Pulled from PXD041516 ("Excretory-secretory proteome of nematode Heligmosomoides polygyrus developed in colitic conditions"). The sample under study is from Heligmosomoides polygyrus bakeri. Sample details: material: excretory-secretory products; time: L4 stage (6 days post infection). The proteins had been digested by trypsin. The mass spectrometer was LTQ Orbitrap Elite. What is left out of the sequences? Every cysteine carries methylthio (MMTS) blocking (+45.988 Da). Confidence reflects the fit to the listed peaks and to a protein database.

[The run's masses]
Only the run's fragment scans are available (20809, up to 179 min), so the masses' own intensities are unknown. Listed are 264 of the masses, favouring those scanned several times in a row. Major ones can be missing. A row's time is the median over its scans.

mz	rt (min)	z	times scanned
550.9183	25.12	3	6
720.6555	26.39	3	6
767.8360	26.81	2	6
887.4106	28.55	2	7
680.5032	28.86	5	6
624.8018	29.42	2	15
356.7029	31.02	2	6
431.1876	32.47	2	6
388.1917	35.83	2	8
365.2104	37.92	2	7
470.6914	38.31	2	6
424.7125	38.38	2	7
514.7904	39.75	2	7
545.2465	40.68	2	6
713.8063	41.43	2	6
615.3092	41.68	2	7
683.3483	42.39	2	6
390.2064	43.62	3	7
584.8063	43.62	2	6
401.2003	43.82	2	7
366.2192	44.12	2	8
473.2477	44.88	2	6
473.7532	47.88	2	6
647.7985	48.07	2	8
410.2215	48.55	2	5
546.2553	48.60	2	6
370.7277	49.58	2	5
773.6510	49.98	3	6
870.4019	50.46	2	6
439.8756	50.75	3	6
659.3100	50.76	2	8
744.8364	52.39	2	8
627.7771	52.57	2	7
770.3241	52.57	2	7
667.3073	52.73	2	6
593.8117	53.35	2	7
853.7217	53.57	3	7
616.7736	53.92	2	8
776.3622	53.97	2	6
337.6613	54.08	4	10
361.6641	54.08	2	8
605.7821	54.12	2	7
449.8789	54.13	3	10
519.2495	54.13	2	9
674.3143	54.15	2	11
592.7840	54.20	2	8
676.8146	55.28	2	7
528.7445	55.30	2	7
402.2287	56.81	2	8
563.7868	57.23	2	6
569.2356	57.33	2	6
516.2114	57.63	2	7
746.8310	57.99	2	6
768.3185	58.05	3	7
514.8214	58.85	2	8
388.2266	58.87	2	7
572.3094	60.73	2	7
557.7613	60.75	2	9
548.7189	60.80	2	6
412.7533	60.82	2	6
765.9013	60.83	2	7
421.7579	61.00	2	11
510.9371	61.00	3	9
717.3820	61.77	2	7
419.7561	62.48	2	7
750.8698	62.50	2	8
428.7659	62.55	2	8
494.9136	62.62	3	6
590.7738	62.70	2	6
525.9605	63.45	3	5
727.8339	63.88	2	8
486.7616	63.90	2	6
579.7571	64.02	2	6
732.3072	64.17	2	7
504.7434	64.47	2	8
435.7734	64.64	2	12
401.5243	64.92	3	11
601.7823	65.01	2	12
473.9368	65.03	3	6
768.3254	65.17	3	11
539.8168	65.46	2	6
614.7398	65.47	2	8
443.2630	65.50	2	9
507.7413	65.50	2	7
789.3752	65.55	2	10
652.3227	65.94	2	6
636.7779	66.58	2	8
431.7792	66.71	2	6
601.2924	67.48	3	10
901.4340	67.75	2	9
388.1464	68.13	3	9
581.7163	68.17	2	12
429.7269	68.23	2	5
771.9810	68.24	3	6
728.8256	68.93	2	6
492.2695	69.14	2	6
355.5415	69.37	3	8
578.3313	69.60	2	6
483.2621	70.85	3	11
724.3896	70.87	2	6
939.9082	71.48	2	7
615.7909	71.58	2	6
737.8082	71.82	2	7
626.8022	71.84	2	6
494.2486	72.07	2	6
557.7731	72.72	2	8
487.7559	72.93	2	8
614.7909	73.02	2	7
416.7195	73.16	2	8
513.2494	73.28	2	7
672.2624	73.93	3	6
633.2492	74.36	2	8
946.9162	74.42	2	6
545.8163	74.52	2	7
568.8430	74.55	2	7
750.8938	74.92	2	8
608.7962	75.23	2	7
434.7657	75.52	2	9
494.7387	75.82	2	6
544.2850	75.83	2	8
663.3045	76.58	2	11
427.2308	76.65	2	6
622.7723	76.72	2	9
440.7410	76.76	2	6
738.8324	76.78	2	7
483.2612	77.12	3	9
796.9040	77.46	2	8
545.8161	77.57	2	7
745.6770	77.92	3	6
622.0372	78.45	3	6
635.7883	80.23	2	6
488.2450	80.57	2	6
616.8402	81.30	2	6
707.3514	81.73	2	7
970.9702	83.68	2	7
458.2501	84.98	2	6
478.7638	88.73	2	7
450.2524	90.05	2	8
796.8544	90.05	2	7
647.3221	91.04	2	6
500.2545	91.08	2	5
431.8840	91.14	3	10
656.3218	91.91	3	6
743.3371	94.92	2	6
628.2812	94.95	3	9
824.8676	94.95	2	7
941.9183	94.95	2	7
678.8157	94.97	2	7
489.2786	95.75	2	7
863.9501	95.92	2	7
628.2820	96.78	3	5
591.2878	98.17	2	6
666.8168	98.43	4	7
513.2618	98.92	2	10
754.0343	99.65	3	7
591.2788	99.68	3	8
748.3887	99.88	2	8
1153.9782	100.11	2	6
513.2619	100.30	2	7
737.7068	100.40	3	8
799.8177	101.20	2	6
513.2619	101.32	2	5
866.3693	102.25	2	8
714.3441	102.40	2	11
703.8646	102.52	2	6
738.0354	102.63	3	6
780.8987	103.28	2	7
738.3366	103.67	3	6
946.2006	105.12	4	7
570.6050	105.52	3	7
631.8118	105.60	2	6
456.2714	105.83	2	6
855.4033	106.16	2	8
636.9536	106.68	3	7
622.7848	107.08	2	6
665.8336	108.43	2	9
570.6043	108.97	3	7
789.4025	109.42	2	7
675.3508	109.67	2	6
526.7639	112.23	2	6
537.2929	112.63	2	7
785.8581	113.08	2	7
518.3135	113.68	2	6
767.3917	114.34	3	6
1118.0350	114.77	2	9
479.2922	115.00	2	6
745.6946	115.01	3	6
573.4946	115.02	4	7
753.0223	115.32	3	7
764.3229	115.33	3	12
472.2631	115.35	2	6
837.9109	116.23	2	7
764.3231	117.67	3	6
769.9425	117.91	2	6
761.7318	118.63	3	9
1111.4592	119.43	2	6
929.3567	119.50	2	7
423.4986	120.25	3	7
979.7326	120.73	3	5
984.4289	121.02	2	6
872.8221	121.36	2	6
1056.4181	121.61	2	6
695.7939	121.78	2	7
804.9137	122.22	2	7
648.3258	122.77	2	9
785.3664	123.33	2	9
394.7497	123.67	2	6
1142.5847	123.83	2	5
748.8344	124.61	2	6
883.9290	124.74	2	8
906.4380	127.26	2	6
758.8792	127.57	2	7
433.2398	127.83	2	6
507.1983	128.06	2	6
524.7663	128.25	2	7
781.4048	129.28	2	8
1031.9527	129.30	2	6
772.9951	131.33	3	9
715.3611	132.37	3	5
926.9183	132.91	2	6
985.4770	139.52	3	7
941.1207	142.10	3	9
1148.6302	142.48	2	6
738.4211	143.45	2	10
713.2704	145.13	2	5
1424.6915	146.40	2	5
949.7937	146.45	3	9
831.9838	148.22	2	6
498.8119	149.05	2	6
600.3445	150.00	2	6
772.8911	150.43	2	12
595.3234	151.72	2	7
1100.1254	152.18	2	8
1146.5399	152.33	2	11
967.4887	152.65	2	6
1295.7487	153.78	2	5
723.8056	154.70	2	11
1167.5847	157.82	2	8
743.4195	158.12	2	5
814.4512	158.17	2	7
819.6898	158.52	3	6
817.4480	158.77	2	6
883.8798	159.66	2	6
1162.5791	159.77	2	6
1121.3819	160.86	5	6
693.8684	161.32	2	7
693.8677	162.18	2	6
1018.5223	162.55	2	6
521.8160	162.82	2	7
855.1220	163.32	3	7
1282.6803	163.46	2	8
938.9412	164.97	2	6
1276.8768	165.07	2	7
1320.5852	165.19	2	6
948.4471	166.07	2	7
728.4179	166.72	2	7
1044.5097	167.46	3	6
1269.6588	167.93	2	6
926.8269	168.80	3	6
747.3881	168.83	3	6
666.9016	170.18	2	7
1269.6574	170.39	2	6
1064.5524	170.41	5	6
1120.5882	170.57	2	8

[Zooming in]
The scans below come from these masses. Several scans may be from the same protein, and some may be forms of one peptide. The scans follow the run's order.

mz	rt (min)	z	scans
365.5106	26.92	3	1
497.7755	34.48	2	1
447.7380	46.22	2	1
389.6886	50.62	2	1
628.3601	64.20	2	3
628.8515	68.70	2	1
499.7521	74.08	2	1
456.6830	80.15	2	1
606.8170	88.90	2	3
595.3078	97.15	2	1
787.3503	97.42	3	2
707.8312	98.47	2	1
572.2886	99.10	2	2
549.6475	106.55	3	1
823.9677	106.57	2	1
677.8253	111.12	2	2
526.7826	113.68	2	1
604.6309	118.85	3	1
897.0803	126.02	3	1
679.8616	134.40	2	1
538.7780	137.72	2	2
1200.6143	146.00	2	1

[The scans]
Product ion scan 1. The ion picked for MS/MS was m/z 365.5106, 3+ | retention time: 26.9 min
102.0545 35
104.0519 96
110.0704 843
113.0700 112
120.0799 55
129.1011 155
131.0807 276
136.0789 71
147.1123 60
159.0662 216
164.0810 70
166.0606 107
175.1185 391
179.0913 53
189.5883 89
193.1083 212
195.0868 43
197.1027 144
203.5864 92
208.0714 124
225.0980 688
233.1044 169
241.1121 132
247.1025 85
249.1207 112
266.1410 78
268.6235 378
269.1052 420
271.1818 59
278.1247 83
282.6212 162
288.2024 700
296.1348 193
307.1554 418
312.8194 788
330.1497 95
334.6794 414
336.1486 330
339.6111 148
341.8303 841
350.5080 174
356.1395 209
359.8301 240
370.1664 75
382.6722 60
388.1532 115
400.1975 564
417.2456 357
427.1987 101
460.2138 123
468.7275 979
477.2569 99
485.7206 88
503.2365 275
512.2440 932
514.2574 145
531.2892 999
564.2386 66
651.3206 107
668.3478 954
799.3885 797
Hits:
1. ASHMHNELR | very strong, 99%
Source protein: Venom allergen/ancylostoma secreted protein-like 6 (G4XWX3)
Peak annotations:
175.1185  y1
288.2024  y2
417.2456  y3
531.2892  y4
668.3478  y5
334.6794  y5^2
799.3885  y6
400.1975  y6^2
468.7275  y7^2
312.8194  y7^3
512.2440  y8^2
341.8303  y8^3
296.1348  b3
564.2386  b5
282.6212  b5^2
514.2574  y4-17
651.3206  y5-17
460.2138  y7-17^2
503.2365  y8-18^2
278.1247  b3-18
131.0807  a2
197.1027  internal SH-28
225.0980  internal SH
241.1121  internal HM-28
269.1052  internal HM
356.1395  internal SHM
102.0545  imm. E
104.0519  imm. M
110.0704  imm. H

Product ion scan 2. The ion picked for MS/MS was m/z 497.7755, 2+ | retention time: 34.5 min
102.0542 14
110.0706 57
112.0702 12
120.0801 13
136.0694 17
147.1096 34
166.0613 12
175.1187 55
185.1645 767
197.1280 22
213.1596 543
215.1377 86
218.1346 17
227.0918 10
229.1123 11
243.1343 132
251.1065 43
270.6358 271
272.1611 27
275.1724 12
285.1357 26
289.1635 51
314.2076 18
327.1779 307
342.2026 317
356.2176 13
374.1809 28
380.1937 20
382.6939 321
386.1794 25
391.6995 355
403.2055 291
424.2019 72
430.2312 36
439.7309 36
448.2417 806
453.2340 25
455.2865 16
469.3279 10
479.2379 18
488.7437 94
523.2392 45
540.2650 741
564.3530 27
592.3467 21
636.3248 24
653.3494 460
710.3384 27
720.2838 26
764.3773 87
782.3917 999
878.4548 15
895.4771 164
Hits:
1. VLEIHNNR | very strong, 99%
Source protein: Venom allergen/ancylostoma secreted protein-like 2 isoform 1 (G4XWW7)
Peak annotations:
175.1187  y1
289.1635  y2
403.2055  y3
540.2650  y4
270.6358  y4^2
653.3494  y5
327.1779  y5^2
782.3917  y6
391.6995  y6^2
895.4771  y7
448.2417  y7^2
213.1596  b2
342.2026  b3
455.2865  b4
592.3467  b5
386.1794  y3-17
523.2392  y4-17
636.3248  y5-17
764.3773  y6-18
382.6939  y6-18^2
878.4548  y7-17
439.7309  y7-17^2
185.1645  a2
314.2076  a3
564.3530  a5
215.1377  internal LE-28
243.1343  internal LE
356.2176  internal LEI
380.1937  internal EIH
479.2379  internal IHNN
102.0542  imm. E
110.0706  imm. H

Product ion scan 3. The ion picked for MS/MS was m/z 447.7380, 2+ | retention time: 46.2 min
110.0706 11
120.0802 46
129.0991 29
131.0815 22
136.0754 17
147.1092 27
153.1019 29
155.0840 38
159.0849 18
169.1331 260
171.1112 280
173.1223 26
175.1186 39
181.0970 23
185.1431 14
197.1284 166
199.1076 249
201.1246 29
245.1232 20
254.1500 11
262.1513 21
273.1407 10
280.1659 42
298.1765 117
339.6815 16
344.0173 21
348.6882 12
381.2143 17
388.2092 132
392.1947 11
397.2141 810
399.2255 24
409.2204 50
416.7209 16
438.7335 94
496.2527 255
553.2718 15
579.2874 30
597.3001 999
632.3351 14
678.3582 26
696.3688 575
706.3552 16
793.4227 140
Hits:
1. TPVTSFSR | very strong, 99%
Source protein: Venom allergen/ancylostoma secreted protein-like 6 (G4XWX3)
Peak annotations:
175.1186  y1
262.1513  y2
409.2204  y3
496.2527  y4
597.3001  y5
696.3688  y6
348.6882  y6^2
793.4227  y7
397.2141  y7^2
199.1076  b2
298.1765  b3
399.2255  b4
245.1232  y2-17
392.1947  y3-17
579.2874  y5-18
678.3582  y6-18
339.6815  y6-18^2
388.2092  y7-18^2
181.0970  b2-18
280.1659  b3-18
381.2143  b4-18
171.1112  a2
438.7335  parent-18^2
169.1331  internal PV-28
197.1284  internal PV
201.1246  internal VT
120.0802  imm. F

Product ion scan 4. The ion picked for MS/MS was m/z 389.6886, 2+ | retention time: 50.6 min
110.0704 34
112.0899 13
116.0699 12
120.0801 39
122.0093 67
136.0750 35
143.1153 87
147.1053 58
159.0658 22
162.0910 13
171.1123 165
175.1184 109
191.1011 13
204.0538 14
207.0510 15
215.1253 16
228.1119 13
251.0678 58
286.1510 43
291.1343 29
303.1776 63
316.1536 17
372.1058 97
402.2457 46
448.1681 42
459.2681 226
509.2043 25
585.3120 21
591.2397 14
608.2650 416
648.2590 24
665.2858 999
Hits:
1. LGCGVQR | very strong, 99%
Source protein: Venom allergen/ancylostoma secreted protein-like 2 isoform 1 (G4XWW7)
Peak annotations:
175.1184  y1
303.1776  y2
402.2457  y3
459.2681  y4
608.2650  y5
665.2858  y6
171.1123  b2
286.1510  y2-17
591.2397  y5-17
648.2590  y6-17
143.1153  a2

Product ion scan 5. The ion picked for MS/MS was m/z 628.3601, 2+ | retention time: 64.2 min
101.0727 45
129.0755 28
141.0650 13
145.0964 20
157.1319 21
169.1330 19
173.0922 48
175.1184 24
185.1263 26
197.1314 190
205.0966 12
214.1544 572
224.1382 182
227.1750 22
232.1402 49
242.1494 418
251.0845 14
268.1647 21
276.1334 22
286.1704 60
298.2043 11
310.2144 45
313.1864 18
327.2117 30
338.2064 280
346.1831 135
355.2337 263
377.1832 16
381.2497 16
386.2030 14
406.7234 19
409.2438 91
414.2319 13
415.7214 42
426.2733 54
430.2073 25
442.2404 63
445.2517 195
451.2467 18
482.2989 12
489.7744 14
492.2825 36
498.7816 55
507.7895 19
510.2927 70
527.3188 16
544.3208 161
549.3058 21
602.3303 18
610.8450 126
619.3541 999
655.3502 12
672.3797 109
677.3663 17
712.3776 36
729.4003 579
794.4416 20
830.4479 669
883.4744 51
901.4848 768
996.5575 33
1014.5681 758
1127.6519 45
Hits:
1. QLLATGQVVNGR | very strong, 99%
Source protein: Venom allergen/ancylostoma secreted protein-like 2 isoform 1 (G4XWW7)
Peak annotations:
175.1184  y1
232.1402  y2
346.1831  y3
445.2517  y4
544.3208  y5
672.3797  y6
729.4003  y7
830.4479  y8
901.4848  y9
451.2467  y9^2
1014.5681  y10
507.7895  y10^2
1127.6519  y11
242.1494  b2
355.2337  b3
426.2733  b4
527.3188  b5
655.3502  y6-17
712.3776  y7-17
406.7234  y8-18^2
883.4744  y9-18
442.2404  y9-18^2
996.5575  y10-18
498.7816  y10-18^2
224.1382  b2-18
338.2064  b3-17
409.2438  b4-17
510.2927  b5-17
794.4416  b8-17
101.0727  a1
214.1544  a2
619.3541  parent-18^2
145.0964  internal AT-28
157.1319  internal LA-28
173.0922  internal AT
185.1263  internal LA
227.1750  internal LL
313.1864  internal VVN
386.2030  internal TGQV

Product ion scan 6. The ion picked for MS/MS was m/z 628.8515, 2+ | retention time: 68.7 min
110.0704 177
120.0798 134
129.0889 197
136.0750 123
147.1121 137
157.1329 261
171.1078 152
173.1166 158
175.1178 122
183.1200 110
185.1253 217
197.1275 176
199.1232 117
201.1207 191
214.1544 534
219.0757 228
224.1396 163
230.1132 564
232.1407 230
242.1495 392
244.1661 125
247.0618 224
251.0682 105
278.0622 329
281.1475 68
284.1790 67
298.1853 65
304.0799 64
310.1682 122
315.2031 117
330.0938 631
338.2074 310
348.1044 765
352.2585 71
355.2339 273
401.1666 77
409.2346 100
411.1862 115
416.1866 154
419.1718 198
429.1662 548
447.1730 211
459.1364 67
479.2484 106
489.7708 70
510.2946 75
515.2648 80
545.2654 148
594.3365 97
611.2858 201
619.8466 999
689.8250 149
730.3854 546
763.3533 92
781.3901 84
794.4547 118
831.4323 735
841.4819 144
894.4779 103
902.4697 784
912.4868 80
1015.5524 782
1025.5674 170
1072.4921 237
Compared with scan 5, this peptide measures about 0.98 Da heavier. The peaks in common include scan 5's b2, b3, y1 and y2. Moved by the same mass: scan 5's y7 to 730.3854, y8 to 831.4323, y9 to 902.4697, y10 to 1015.5524.
Hits:
1. QLLATGQVVN[Deamidated]GR | strong, 85%
2. QLLATGQ[Deamidated]VVNGR | very weak, 10%
Source protein: Venom allergen/ancylostoma secreted protein-like 2 isoform 1 (G4XWW7)
Peak annotations for the leading candidate:
175.1178  y1
232.1407  y2
730.3854  y7
831.4323  y8
902.4697  y9
1015.5524  y10
242.1495  b2
355.2339  b3
1025.5674  b10
224.1396  b2-18
338.2074  b3-17
510.2946  b5-17
214.1544  a2
619.8466  parent-18^2
230.1132  internal ATG

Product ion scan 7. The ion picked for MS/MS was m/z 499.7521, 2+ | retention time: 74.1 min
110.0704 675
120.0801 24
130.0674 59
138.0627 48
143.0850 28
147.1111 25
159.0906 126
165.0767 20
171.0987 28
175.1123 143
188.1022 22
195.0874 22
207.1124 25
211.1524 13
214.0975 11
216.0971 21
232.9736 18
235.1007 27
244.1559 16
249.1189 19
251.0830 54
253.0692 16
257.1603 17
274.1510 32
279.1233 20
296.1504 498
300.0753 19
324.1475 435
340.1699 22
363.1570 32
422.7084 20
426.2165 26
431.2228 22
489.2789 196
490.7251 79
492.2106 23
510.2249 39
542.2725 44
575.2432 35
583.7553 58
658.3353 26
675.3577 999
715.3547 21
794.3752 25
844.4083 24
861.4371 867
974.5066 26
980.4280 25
Hits:
1. HWWDARK | strong, 90%
Source protein: Venom allergen/ancylostoma secreted protein-like 6 (G4XWX3)
Peak annotations:
147.1111  y1
489.2789  y4
675.3577  y5
861.4371  y6
431.2228  y6^2
324.1475  b2
510.2249  b3
658.3353  y5-17
844.4083  y6-17
422.7084  y6-17^2
492.2106  b3-18
296.1504  a2
110.0704  imm. H
159.0906  imm. W

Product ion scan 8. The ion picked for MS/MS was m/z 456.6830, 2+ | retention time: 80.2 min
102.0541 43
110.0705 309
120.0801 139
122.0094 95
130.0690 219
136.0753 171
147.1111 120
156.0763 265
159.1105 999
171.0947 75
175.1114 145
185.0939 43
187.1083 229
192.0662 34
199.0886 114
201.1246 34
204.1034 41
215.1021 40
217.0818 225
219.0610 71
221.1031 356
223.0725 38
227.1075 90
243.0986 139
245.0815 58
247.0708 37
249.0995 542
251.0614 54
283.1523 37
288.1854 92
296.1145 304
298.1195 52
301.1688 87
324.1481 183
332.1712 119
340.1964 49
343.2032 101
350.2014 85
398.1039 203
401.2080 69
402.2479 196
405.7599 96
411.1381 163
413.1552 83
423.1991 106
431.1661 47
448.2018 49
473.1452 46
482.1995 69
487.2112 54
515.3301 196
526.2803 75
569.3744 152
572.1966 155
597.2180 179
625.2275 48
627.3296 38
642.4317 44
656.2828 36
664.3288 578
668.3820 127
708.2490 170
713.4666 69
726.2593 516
Hits:
1. SVEWDCK | strong, 95%
Source protein: Venom allergen/ancylostoma secreted protein-like 6 (G4XWX3)
Peak annotations:
147.1111  y1
296.1145  y2
411.1381  y3
597.2180  y4
726.2593  y5
187.1083  b2
708.2490  y5-18
102.0541  imm. E

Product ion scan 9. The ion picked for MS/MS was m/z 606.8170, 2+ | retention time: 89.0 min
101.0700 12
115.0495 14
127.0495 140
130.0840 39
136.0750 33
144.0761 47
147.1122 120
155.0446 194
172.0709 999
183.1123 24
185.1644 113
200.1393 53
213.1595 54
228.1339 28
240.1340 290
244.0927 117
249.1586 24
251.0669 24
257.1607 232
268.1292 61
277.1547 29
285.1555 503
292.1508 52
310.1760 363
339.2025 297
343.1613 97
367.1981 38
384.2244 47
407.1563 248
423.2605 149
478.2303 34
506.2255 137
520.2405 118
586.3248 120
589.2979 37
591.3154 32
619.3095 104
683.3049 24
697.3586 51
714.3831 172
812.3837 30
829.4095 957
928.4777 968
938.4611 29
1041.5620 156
Hits:
1. GNIVDQYIYK | very strong, 99%
Source protein: Venom allergen/ancylostoma secreted protein-like 2 isoform 1 (G4XWW7)
Peak annotations:
147.1122  y1
310.1760  y2
423.2605  y3
586.3248  y4
714.3831  y5
829.4095  y6
928.4777  y7
1041.5620  y8
172.0709  b2
285.1555  b3
384.2244  b4
130.0840  y1-17
697.3586  y5-17
812.3837  y6-17
155.0446  b2-17
268.1292  b3-17
367.1981  b4-17
144.0761  a2
257.1607  a3
185.1644  internal IV-28
200.1393  internal NI-28
213.1595  internal IV
228.1339  internal NI
244.0927  internal DQ
249.1586  internal YI-28
277.1547  internal YI
343.1613  internal VDQ
407.1563  internal DQY
506.2255  internal VDQY
520.2405  internal DQYI
101.0700  imm. Q
136.0750  imm. Y

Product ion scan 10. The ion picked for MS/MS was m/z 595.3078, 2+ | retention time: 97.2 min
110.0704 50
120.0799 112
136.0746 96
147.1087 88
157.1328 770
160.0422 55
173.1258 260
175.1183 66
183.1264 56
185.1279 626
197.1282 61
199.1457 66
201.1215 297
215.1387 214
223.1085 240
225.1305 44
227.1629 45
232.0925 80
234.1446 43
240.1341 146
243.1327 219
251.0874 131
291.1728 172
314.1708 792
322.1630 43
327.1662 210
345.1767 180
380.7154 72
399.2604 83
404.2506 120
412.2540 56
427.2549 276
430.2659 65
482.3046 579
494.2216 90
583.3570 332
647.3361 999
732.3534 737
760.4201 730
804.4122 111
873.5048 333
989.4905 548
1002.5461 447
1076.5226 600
Hits:
1. ISGSLCTPPLR | very strong, 99%
Source protein: Venom allergen/ancylostoma secreted protein-like 2 isoform 1 (G4XWW7)
Peak annotations:
175.1183  y1
482.3046  y4
583.3570  y5
732.3534  y6
989.4905  y9
1076.5226  y10
201.1215  b2
345.1767  b4
240.1341  b3-18
327.1662  b4-18
173.1258  a2
232.0925  internal SGS

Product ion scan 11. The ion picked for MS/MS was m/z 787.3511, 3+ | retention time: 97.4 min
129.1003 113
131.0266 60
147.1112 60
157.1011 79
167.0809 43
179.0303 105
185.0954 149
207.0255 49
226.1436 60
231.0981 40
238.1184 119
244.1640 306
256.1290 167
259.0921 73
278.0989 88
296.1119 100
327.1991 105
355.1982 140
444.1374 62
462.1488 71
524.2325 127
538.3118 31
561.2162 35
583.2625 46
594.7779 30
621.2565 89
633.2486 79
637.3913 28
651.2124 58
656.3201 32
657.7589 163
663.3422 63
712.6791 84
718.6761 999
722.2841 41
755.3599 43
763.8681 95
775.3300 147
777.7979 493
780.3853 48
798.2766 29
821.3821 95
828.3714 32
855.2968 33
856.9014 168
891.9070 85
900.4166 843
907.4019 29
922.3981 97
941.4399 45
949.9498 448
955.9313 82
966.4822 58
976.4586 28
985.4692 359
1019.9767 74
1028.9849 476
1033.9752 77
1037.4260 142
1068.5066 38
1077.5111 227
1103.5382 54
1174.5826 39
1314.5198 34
Hits:
1. GCPSAVSADQSHAHWFNFQPK | very strong, 99%
Source protein: Venom allergen/ancylostoma secreted protein-like 6 (G4XWX3)
Peak annotations:
147.1112  y1
244.1640  y2
966.4822  y7
1103.5382  y8
1174.5826  y9
656.3201  y10^2
763.8681  y12^2
821.3821  y13^2
856.9014  y14^2
900.4166  y15^2
949.9498  y16^2
985.4692  y17^2
1028.9849  y18^2
1077.5111  y19^2
718.6761  y19^3
207.0255  b2
462.1488  b5
561.2162  b6
355.1982  y3-17
755.3599  y12-17^2
891.9070  y15-17^2
941.4399  y16-17^2
976.4586  y17-18^2
1019.9767  y18-18^2
1068.5066  y19-18^2
444.1374  b5-18
179.0303  a2
238.1184  internal PSA-18
256.1290  internal PSA

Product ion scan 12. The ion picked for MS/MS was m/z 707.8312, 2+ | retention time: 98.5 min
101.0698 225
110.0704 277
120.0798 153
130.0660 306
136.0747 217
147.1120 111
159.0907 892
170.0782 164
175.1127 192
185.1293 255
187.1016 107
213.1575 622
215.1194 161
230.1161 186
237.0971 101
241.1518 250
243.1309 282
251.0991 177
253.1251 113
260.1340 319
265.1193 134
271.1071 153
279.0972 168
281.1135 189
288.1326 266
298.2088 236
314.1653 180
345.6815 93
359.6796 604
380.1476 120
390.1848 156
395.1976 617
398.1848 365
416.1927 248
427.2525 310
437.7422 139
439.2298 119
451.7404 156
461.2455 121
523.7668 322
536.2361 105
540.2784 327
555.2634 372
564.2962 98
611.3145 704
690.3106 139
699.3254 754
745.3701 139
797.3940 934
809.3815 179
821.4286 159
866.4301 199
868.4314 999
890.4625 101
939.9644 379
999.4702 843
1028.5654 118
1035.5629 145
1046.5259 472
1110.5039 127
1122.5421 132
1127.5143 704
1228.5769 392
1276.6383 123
Hits:
1. WTQMAWATTYR | very strong, 99%
Source protein: Venom allergen/ancylostoma secreted protein-like 2 isoform 1 (G4XWW7)
Peak annotations:
439.2298  y3
540.2784  y4
611.3145  y5
797.3940  y6
868.4314  y7
999.4702  y8
1228.5769  y10
288.1326  b2
416.1927  b3
1110.5039  y9-17
555.2634  y9-18^2
398.1848  b3-18
699.3254  parent-17^2
265.1193  internal TY
101.0698  imm. Q
136.0747  imm. Y
159.0907  imm. W

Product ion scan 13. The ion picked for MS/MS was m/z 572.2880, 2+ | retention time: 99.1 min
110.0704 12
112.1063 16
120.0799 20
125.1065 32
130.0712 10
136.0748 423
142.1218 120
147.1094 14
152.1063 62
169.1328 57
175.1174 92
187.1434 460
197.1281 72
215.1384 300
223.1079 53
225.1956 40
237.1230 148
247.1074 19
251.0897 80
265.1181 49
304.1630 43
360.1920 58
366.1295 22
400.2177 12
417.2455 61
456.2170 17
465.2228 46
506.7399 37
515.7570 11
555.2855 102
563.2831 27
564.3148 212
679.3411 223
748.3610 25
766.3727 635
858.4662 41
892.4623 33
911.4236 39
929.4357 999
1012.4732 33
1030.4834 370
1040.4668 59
Hits:
1. LTYSDFLER | very strong, 99%
Source protein: Venom allergen/ancylostoma secreted protein-like 6 (G4XWX3)
Peak annotations:
175.1174  y1
304.1630  y2
417.2455  y3
564.3148  y4
679.3411  y5
766.3727  y6
929.4357  y7
465.2228  y7^2
1030.4834  y8
215.1384  b2
400.2177  y3-17
748.3610  y6-18
911.4236  y7-18
456.2170  y7-18^2
1012.4732  y8-18
506.7399  y8-18^2
197.1281  b2-18
360.1920  b3-18
187.1434  a2
563.2831  parent-18^2
237.1230  internal TY-28
247.1074  internal TY-18
265.1181  internal TY
366.1295  internal YSD
120.0799  imm. F
136.0748  imm. Y

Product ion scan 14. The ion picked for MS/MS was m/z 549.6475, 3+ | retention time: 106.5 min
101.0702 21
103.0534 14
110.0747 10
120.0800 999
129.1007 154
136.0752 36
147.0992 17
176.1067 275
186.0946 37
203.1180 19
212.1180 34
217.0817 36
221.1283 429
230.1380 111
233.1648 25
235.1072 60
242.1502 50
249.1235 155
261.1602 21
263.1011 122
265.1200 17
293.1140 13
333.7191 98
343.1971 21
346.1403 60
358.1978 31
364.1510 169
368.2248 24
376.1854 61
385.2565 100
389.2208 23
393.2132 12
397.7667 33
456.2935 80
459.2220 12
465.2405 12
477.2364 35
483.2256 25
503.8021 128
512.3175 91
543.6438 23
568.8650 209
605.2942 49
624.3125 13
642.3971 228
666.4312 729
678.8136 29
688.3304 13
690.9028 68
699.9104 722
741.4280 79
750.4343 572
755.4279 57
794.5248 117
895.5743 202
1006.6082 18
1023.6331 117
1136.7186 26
Hits:
1. FTDFLQTKPLAPIR | very strong, 99%
Source protein: Venom allergen/ancylostoma secreted protein-like 2 isoform 1 (G4XWW7)
Peak annotations:
385.2565  y3
456.2935  y4
666.4312  y6
333.7191  y6^2
794.5248  y7
397.7667  y7^2
895.5743  y8
1023.6331  y9
512.3175  y9^2
1136.7186  y10
568.8650  y10^2
642.3971  y11^2
699.9104  y12^2
750.4343  y13^2
249.1235  b2
364.1510  b3
1006.6082  y9-17
503.8021  y9-17^2
690.9028  y12-18^2
741.4280  y13-18^2
346.1403  b3-18
221.1283  a2
543.6438  parent-18^3
217.0817  internal TD
233.1648  internal FL-28
235.1072  internal DF-28
242.1502  internal LQ
261.1602  internal FL
263.1011  internal DF
343.1971  internal LQT
376.1854  internal DFL
389.2208  internal FLQ
477.2364  internal TDFL
101.0702  imm. Q
120.0800  imm. F

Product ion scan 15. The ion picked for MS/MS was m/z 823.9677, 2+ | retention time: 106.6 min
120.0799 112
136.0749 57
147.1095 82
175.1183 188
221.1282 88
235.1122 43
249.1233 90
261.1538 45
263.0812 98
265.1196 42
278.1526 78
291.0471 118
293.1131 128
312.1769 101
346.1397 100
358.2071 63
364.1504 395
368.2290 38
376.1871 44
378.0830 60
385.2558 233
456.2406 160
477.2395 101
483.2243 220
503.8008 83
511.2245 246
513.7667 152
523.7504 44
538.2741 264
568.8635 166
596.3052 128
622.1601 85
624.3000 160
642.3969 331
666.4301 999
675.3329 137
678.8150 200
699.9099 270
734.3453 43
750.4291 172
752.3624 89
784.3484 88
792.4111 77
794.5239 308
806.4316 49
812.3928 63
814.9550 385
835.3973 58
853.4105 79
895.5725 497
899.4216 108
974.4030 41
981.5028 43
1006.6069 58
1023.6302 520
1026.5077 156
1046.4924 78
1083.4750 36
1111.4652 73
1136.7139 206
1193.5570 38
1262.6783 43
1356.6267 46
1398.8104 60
Same neutral mass as scan 14, in a different charge state and at about the same time. Shared peaks include that scan's y7, y8, y9, y10, y10^2, y11^2, y12^2 and y13^2.
Hits:
1. FTDFLQTKPLAPIR | very strong, 99%
Source protein: Venom allergen/ancylostoma secreted protein-like 2 isoform 1 (G4XWW7)
Peak annotations:
175.1183  y1
385.2558  y3
666.4301  y6
794.5239  y7
895.5725  y8
1023.6302  y9
1136.7139  y10
568.8635  y10^2
642.3969  y11^2
1398.8104  y12
699.9099  y12^2
750.4291  y13^2
249.1233  b2
364.1504  b3
624.3000  b5
752.3624  b6
853.4105  b7
981.5028  b8
1262.6783  b11
368.2290  y3-17
1006.6069  y9-17
503.8008  y9-17^2
346.1397  b3-18
734.3453  b6-18
835.3973  b7-18
221.1282  a2
596.3052  a5
814.9550  parent-18^2
358.2071  internal QTK
376.1871  internal DFL
120.0799  imm. F

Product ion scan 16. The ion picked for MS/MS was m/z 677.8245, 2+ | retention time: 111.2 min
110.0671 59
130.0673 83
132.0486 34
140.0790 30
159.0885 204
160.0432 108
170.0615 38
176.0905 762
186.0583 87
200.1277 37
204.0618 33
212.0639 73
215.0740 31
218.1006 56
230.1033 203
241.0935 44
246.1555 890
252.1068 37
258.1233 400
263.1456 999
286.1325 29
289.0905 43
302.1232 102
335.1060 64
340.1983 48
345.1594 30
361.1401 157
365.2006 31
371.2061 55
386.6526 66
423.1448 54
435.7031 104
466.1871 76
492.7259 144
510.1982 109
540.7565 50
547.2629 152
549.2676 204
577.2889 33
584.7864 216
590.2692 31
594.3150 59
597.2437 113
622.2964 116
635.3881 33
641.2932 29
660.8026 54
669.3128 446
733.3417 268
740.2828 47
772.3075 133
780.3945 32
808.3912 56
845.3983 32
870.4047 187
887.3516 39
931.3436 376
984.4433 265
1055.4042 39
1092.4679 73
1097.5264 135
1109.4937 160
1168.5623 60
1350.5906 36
Hits:
1. WAINHWWDAR | very strong, 99%
Source protein: Venom allergen/ancylostoma secreted protein-like 6 (G4XWX3)
Peak annotations:
246.1555  y2
547.2629  y4
733.3417  y5
870.4047  y6
435.7031  y6^2
984.4433  y7
492.7259  y7^2
1097.5264  y8
549.2676  y8^2
1168.5623  y9
584.7864  y9^2
258.1233  b2
371.2061  b3
808.3912  b6
1109.4937  b8
540.7565  y8-17^2
1092.4679  b8-17
780.3945  a6
669.3128  parent-17^2
252.1068  internal NH

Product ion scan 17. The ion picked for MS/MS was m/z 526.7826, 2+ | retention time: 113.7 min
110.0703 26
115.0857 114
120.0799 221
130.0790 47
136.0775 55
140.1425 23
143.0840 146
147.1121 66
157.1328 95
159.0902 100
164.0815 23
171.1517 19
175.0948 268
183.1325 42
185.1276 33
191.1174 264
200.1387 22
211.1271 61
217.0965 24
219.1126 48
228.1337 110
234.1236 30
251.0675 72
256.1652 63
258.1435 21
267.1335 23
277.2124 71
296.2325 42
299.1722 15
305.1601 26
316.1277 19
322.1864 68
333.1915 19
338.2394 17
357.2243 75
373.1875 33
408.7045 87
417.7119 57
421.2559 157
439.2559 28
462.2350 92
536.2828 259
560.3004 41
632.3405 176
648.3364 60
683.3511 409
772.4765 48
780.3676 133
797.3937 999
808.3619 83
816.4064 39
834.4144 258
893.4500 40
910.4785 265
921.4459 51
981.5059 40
Hits:
1. AAINFDVFR | strong, 90%
Source protein: Lipocalin/cytosolic fatty-acid binding domain-containing protein (HPBE_LOCUS17159, A0A183G656)
Peak annotations:
322.1864  y2
421.2559  y3
536.2828  y4
683.3511  y5
797.3937  y6
910.4785  y7
981.5059  y8
143.0840  b2
256.1652  b3
305.1601  y2-17
780.3676  y6-17
893.4500  y7-17
115.0857  a2
157.1328  internal AI-28
185.1276  internal AI
200.1387  internal IN-28
228.1337  internal IN
299.1722  internal AIN
120.0799  imm. F

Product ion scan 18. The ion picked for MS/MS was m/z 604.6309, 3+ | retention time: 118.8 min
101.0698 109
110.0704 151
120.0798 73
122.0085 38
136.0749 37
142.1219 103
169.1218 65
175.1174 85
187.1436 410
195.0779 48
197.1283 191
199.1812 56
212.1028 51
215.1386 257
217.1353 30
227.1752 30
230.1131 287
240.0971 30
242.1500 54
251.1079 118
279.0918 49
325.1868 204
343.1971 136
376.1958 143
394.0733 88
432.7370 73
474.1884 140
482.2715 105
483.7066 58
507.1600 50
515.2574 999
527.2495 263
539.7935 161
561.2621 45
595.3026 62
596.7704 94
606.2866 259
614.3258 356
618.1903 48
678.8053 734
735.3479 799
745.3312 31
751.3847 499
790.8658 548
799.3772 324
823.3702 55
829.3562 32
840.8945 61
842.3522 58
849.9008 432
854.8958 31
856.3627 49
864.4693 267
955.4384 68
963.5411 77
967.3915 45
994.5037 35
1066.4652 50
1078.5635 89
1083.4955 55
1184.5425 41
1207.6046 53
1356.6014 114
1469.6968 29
Hits:
1. ITQLCEDVLHVPNER | very strong, 99%
Source protein: Helicase ATP-binding domain-containing protein (HPBE_LOCUS13690, A0A183FYG8)
Peak annotations:
175.1174  y1
515.2574  y4
614.3258  y5
751.3847  y6
376.1958  y6^2
864.4693  y7
432.7370  y7^2
963.5411  y8
482.2715  y8^2
1078.5635  y9
1207.6046  y10
1356.6014  y11
678.8053  y11^2
1469.6968  y12
735.3479  y12^2
799.3772  y13^2
849.9008  y14^2
215.1386  b2
343.1971  b3
595.3026  y10-18^2
790.8658  y13-17^2
840.8945  y14-18^2
197.1283  b2-18
325.1868  b3-18
187.1436  a2
212.1028  internal PN
230.1131  internal TQ
242.1500  internal QL
394.0733  internal CED
507.1600  internal LCED
101.0698  imm. Q
110.0704  imm. H

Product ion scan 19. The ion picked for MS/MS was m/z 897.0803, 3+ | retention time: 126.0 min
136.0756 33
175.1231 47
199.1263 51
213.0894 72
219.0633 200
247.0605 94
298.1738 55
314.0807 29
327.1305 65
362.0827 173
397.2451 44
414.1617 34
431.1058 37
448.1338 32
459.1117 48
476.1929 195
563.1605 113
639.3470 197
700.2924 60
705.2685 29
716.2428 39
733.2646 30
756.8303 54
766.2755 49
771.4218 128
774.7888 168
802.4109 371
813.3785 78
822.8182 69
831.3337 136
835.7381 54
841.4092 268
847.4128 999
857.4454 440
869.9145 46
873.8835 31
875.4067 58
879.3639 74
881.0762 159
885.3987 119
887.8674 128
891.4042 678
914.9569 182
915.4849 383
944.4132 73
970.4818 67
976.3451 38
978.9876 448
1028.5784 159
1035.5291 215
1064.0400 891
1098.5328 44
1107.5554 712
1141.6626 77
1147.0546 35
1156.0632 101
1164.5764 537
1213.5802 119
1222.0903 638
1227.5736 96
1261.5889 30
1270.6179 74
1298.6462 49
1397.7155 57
Hits:
1. CPDNSGLQDGDREDILLYYSTLR | very strong, 99%
Source protein: Venom allergen/ancylostoma secreted protein-like 6 (G4XWX3)
Peak annotations:
639.3470  y5
802.4109  y6
1028.5784  y8
1141.6626  y9
771.4218  y12^2
857.4454  y14^2
914.9569  y15^2
978.9876  y16^2
1035.5291  y17^2
1064.0400  y18^2
1107.5554  y19^2
1164.5764  y20^2
1222.0903  y21^2
1270.6179  y22^2
847.4128  y22^3
247.0605  b2
362.0827  b3
563.1605  b5
733.2646  b7
976.3451  b9
774.7888  b14^2
831.3337  b15^2
887.8674  b16^2
944.4132  b17^2
970.4818  y16-17^2
1156.0632  y20-17^2
1213.5802  y21-17^2
716.2428  b7-17
766.2755  b14-17^2
822.8182  b15-17^2
879.3639  b16-17^2
219.0633  a2
705.2685  a7
891.4042  parent-17^3
213.0894  internal PD
327.1305  internal PDN
414.1617  internal PDNS
136.0756  imm. Y

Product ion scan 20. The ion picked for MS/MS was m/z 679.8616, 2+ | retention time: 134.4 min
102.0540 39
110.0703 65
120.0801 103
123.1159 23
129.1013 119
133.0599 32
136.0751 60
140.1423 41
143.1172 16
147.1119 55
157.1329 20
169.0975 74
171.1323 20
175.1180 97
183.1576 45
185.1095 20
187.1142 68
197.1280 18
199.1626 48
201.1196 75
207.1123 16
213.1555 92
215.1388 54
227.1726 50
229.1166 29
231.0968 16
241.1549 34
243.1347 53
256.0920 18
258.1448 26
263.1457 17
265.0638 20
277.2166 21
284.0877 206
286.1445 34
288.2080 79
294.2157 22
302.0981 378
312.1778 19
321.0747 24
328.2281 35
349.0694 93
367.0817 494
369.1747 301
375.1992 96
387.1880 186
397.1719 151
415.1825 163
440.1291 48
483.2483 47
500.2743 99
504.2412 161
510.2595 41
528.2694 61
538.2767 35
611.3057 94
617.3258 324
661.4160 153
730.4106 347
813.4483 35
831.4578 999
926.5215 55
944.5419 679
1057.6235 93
Hits:
1. EGDILTLLEAER | very strong, 99%
Source protein: Small ribosomal subunit protein eS28 (HPBE_LOCUS4387, A0A183FDP4)
Peak annotations:
175.1180  y1
375.1992  y3
504.2412  y4
617.3258  y5
730.4106  y6
831.4578  y7
944.5419  y8
1057.6235  y9
302.0981  b3
415.1825  b4
528.2694  b5
813.4483  y7-18
284.0877  b3-18
397.1719  b4-18
510.2595  b5-18
611.3057  b6-18
102.0540  a1
387.1880  a4
500.2743  a5
197.1280  internal LT-18
215.1388  internal LT
229.1166  internal DI
243.1347  internal LE

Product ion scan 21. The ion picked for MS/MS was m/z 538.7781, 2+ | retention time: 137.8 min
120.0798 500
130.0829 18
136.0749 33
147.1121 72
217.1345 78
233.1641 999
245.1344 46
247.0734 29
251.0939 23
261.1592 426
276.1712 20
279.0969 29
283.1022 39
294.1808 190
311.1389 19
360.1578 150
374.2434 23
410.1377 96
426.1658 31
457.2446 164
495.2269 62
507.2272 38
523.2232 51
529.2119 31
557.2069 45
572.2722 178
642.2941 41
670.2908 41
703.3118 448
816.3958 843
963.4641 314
Hits:
1. LFIMDYFK | very strong, 99%
Source protein: Venom allergen/ancylostoma secreted protein-like 6 (G4XWX3)
Peak annotations:
147.1121  y1
294.1808  y2
457.2446  y3
572.2722  y4
703.3118  y5
816.3958  y6
963.4641  y7
261.1592  b2
374.2434  b3
276.1712  y2-18
233.1641  a2
247.0734  internal MD
279.0969  internal DY
311.1389  internal YF
360.1578  internal IMD
410.1377  internal MDY
426.1658  internal DYF
507.2272  internal FIMD
523.2232  internal IMDY
557.2069  internal MDYF
120.0798  imm. F
136.0749  imm. Y

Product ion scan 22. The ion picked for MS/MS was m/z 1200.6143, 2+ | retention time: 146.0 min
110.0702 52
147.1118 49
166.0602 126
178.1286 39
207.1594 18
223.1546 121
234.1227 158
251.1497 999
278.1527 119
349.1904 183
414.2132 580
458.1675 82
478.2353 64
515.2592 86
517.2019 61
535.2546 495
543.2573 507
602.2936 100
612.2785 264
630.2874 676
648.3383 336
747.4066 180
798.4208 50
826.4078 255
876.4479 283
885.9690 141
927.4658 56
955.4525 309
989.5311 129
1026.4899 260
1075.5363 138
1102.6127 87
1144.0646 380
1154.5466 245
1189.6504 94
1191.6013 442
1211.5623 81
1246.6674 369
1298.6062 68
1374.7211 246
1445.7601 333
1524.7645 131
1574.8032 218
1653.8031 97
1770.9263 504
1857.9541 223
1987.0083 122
Hits:
1. LHYESPVEAQGSLIEVIGEAMK | very strong, 99%
Source protein: N-acetyltransferase domain-containing protein (HPBE_LOCUS10575, A0A183FRT4)
Peak annotations:
147.1118  y1
278.1527  y2
349.1904  y3
478.2353  y4
535.2546  y5
648.3383  y6
747.4066  y7
876.4479  y8
989.5311  y9
1102.6127  y10
1189.6504  y11
1246.6674  y12
1374.7211  y13
1445.7601  y14
1574.8032  y15
1770.9263  y17
885.9690  y17^2
1857.9541  y18
1987.0083  y19
1075.5363  y20^2
1144.0646  y21^2
251.1497  b2
414.2132  b3
543.2573  b4
630.2874  b5
826.4078  b7
955.4525  b8
1026.4899  b9
1154.5466  b10
1211.5623  b11
1298.6062  b12
1524.7645  b14
1653.8031  b15
612.2785  b5-18
223.1546  a2
515.2592  a4
602.2936  a5
1191.6013  parent-18^2
517.2019  internal HYES
110.0702  imm. H

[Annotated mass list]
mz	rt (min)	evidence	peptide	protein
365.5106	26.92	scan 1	ASHMHNELR	Venom allergen/ancylostoma secreted protein-like 6 (G4XWX3)
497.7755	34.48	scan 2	VLEIHNNR	Venom allergen/ancylostoma secreted protein-like 2 isoform 1 (G4XWW7)
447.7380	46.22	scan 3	TPVTSFSR	Venom allergen/ancylostoma secreted protein-like 6 (G4XWX3)
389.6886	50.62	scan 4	LGCGVQR	Venom allergen/ancylostoma secreted protein-like 2 isoform 1 (G4XWW7)
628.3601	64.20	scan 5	QLLATGQVVNGR	Venom allergen/ancylostoma secreted protein-like 2 isoform 1 (G4XWW7)
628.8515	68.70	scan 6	QLLATGQVVN[Deamidated]GR (site uncertain)	Venom allergen/ancylostoma secreted protein-like 2 isoform 1 (G4XWW7)
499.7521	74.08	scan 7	HWWDARK	Venom allergen/ancylostoma secreted protein-like 6 (G4XWX3)
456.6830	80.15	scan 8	SVEWDCK	Venom allergen/ancylostoma secreted protein-like 6 (G4XWX3)
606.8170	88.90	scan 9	GNIVDQYIYK	Venom allergen/ancylostoma secreted protein-like 2 isoform 1 (G4XWW7)
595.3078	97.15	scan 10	ISGSLCTPPLR	Venom allergen/ancylostoma secreted protein-like 2 isoform 1 (G4XWW7)
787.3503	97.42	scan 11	GCPSAVSADQSHAHWFNFQPK	Venom allergen/ancylostoma secreted protein-like 6 (G4XWX3)
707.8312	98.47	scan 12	WTQMAWATTYR	Venom allergen/ancylostoma secreted protein-like 2 isoform 1 (G4XWW7)
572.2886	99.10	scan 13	LTYSDFLER	Venom allergen/ancylostoma secreted protein-like 6 (G4XWX3)
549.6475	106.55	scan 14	FTDFLQTKPLAPIR	Venom allergen/ancylostoma secreted protein-like 2 isoform 1 (G4XWW7)
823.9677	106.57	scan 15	FTDFLQTKPLAPIR	Venom allergen/ancylostoma secreted protein-like 2 isoform 1 (G4XWW7)
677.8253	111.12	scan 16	WAINHWWDAR	Venom allergen/ancylostoma secreted protein-like 6 (G4XWX3)
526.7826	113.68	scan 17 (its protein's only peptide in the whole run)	AAINFDVFR	Lipocalin/cytosolic fatty-acid binding domain-containing protein (A0A183G656) (rests on one peptide)
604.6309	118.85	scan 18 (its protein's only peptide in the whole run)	ITQLCEDVLHVPNER	Helicase ATP-binding domain-containing protein (A0A183FYG8) (rests on one peptide)
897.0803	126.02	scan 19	CPDNSGLQDGDREDILLYYSTLR	Venom allergen/ancylostoma secreted protein-like 6 (G4XWX3)
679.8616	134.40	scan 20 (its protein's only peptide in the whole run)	EGDILTLLEAER	Small ribosomal subunit protein eS28 (A0A183FDP4) (rests on one peptide)
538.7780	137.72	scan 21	LFIMDYFK	Venom allergen/ancylostoma secreted protein-like 6 (G4XWX3)
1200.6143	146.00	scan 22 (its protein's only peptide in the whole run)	LHYESPVEAQGSLIEVIGEAMK	N-acetyltransferase domain-containing protein (A0A183FRT4) (rests on one peptide)

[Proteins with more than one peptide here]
- Scans 1, 3, 7, 8, 11, 13, 16, 19 and 21: 9 peptides of Venom allergen/ancylostoma secreted protein-like 6 (G4XWX3). These scans cover residues 23-53, 72-78, 89-109, 232-240, 265-273, 324-334 and 344-351 of its 417 residues.
- Scans 2, 4, 5, 6, 9, 10, 12, 14 and 15: 7 peptides of Venom allergen/ancylostoma secreted protein-like 2 isoform 1 (G4XWW7). These scans cover residues 284-291, 293-304, 390-421, 436-445 and 458-468 of its 471 residues.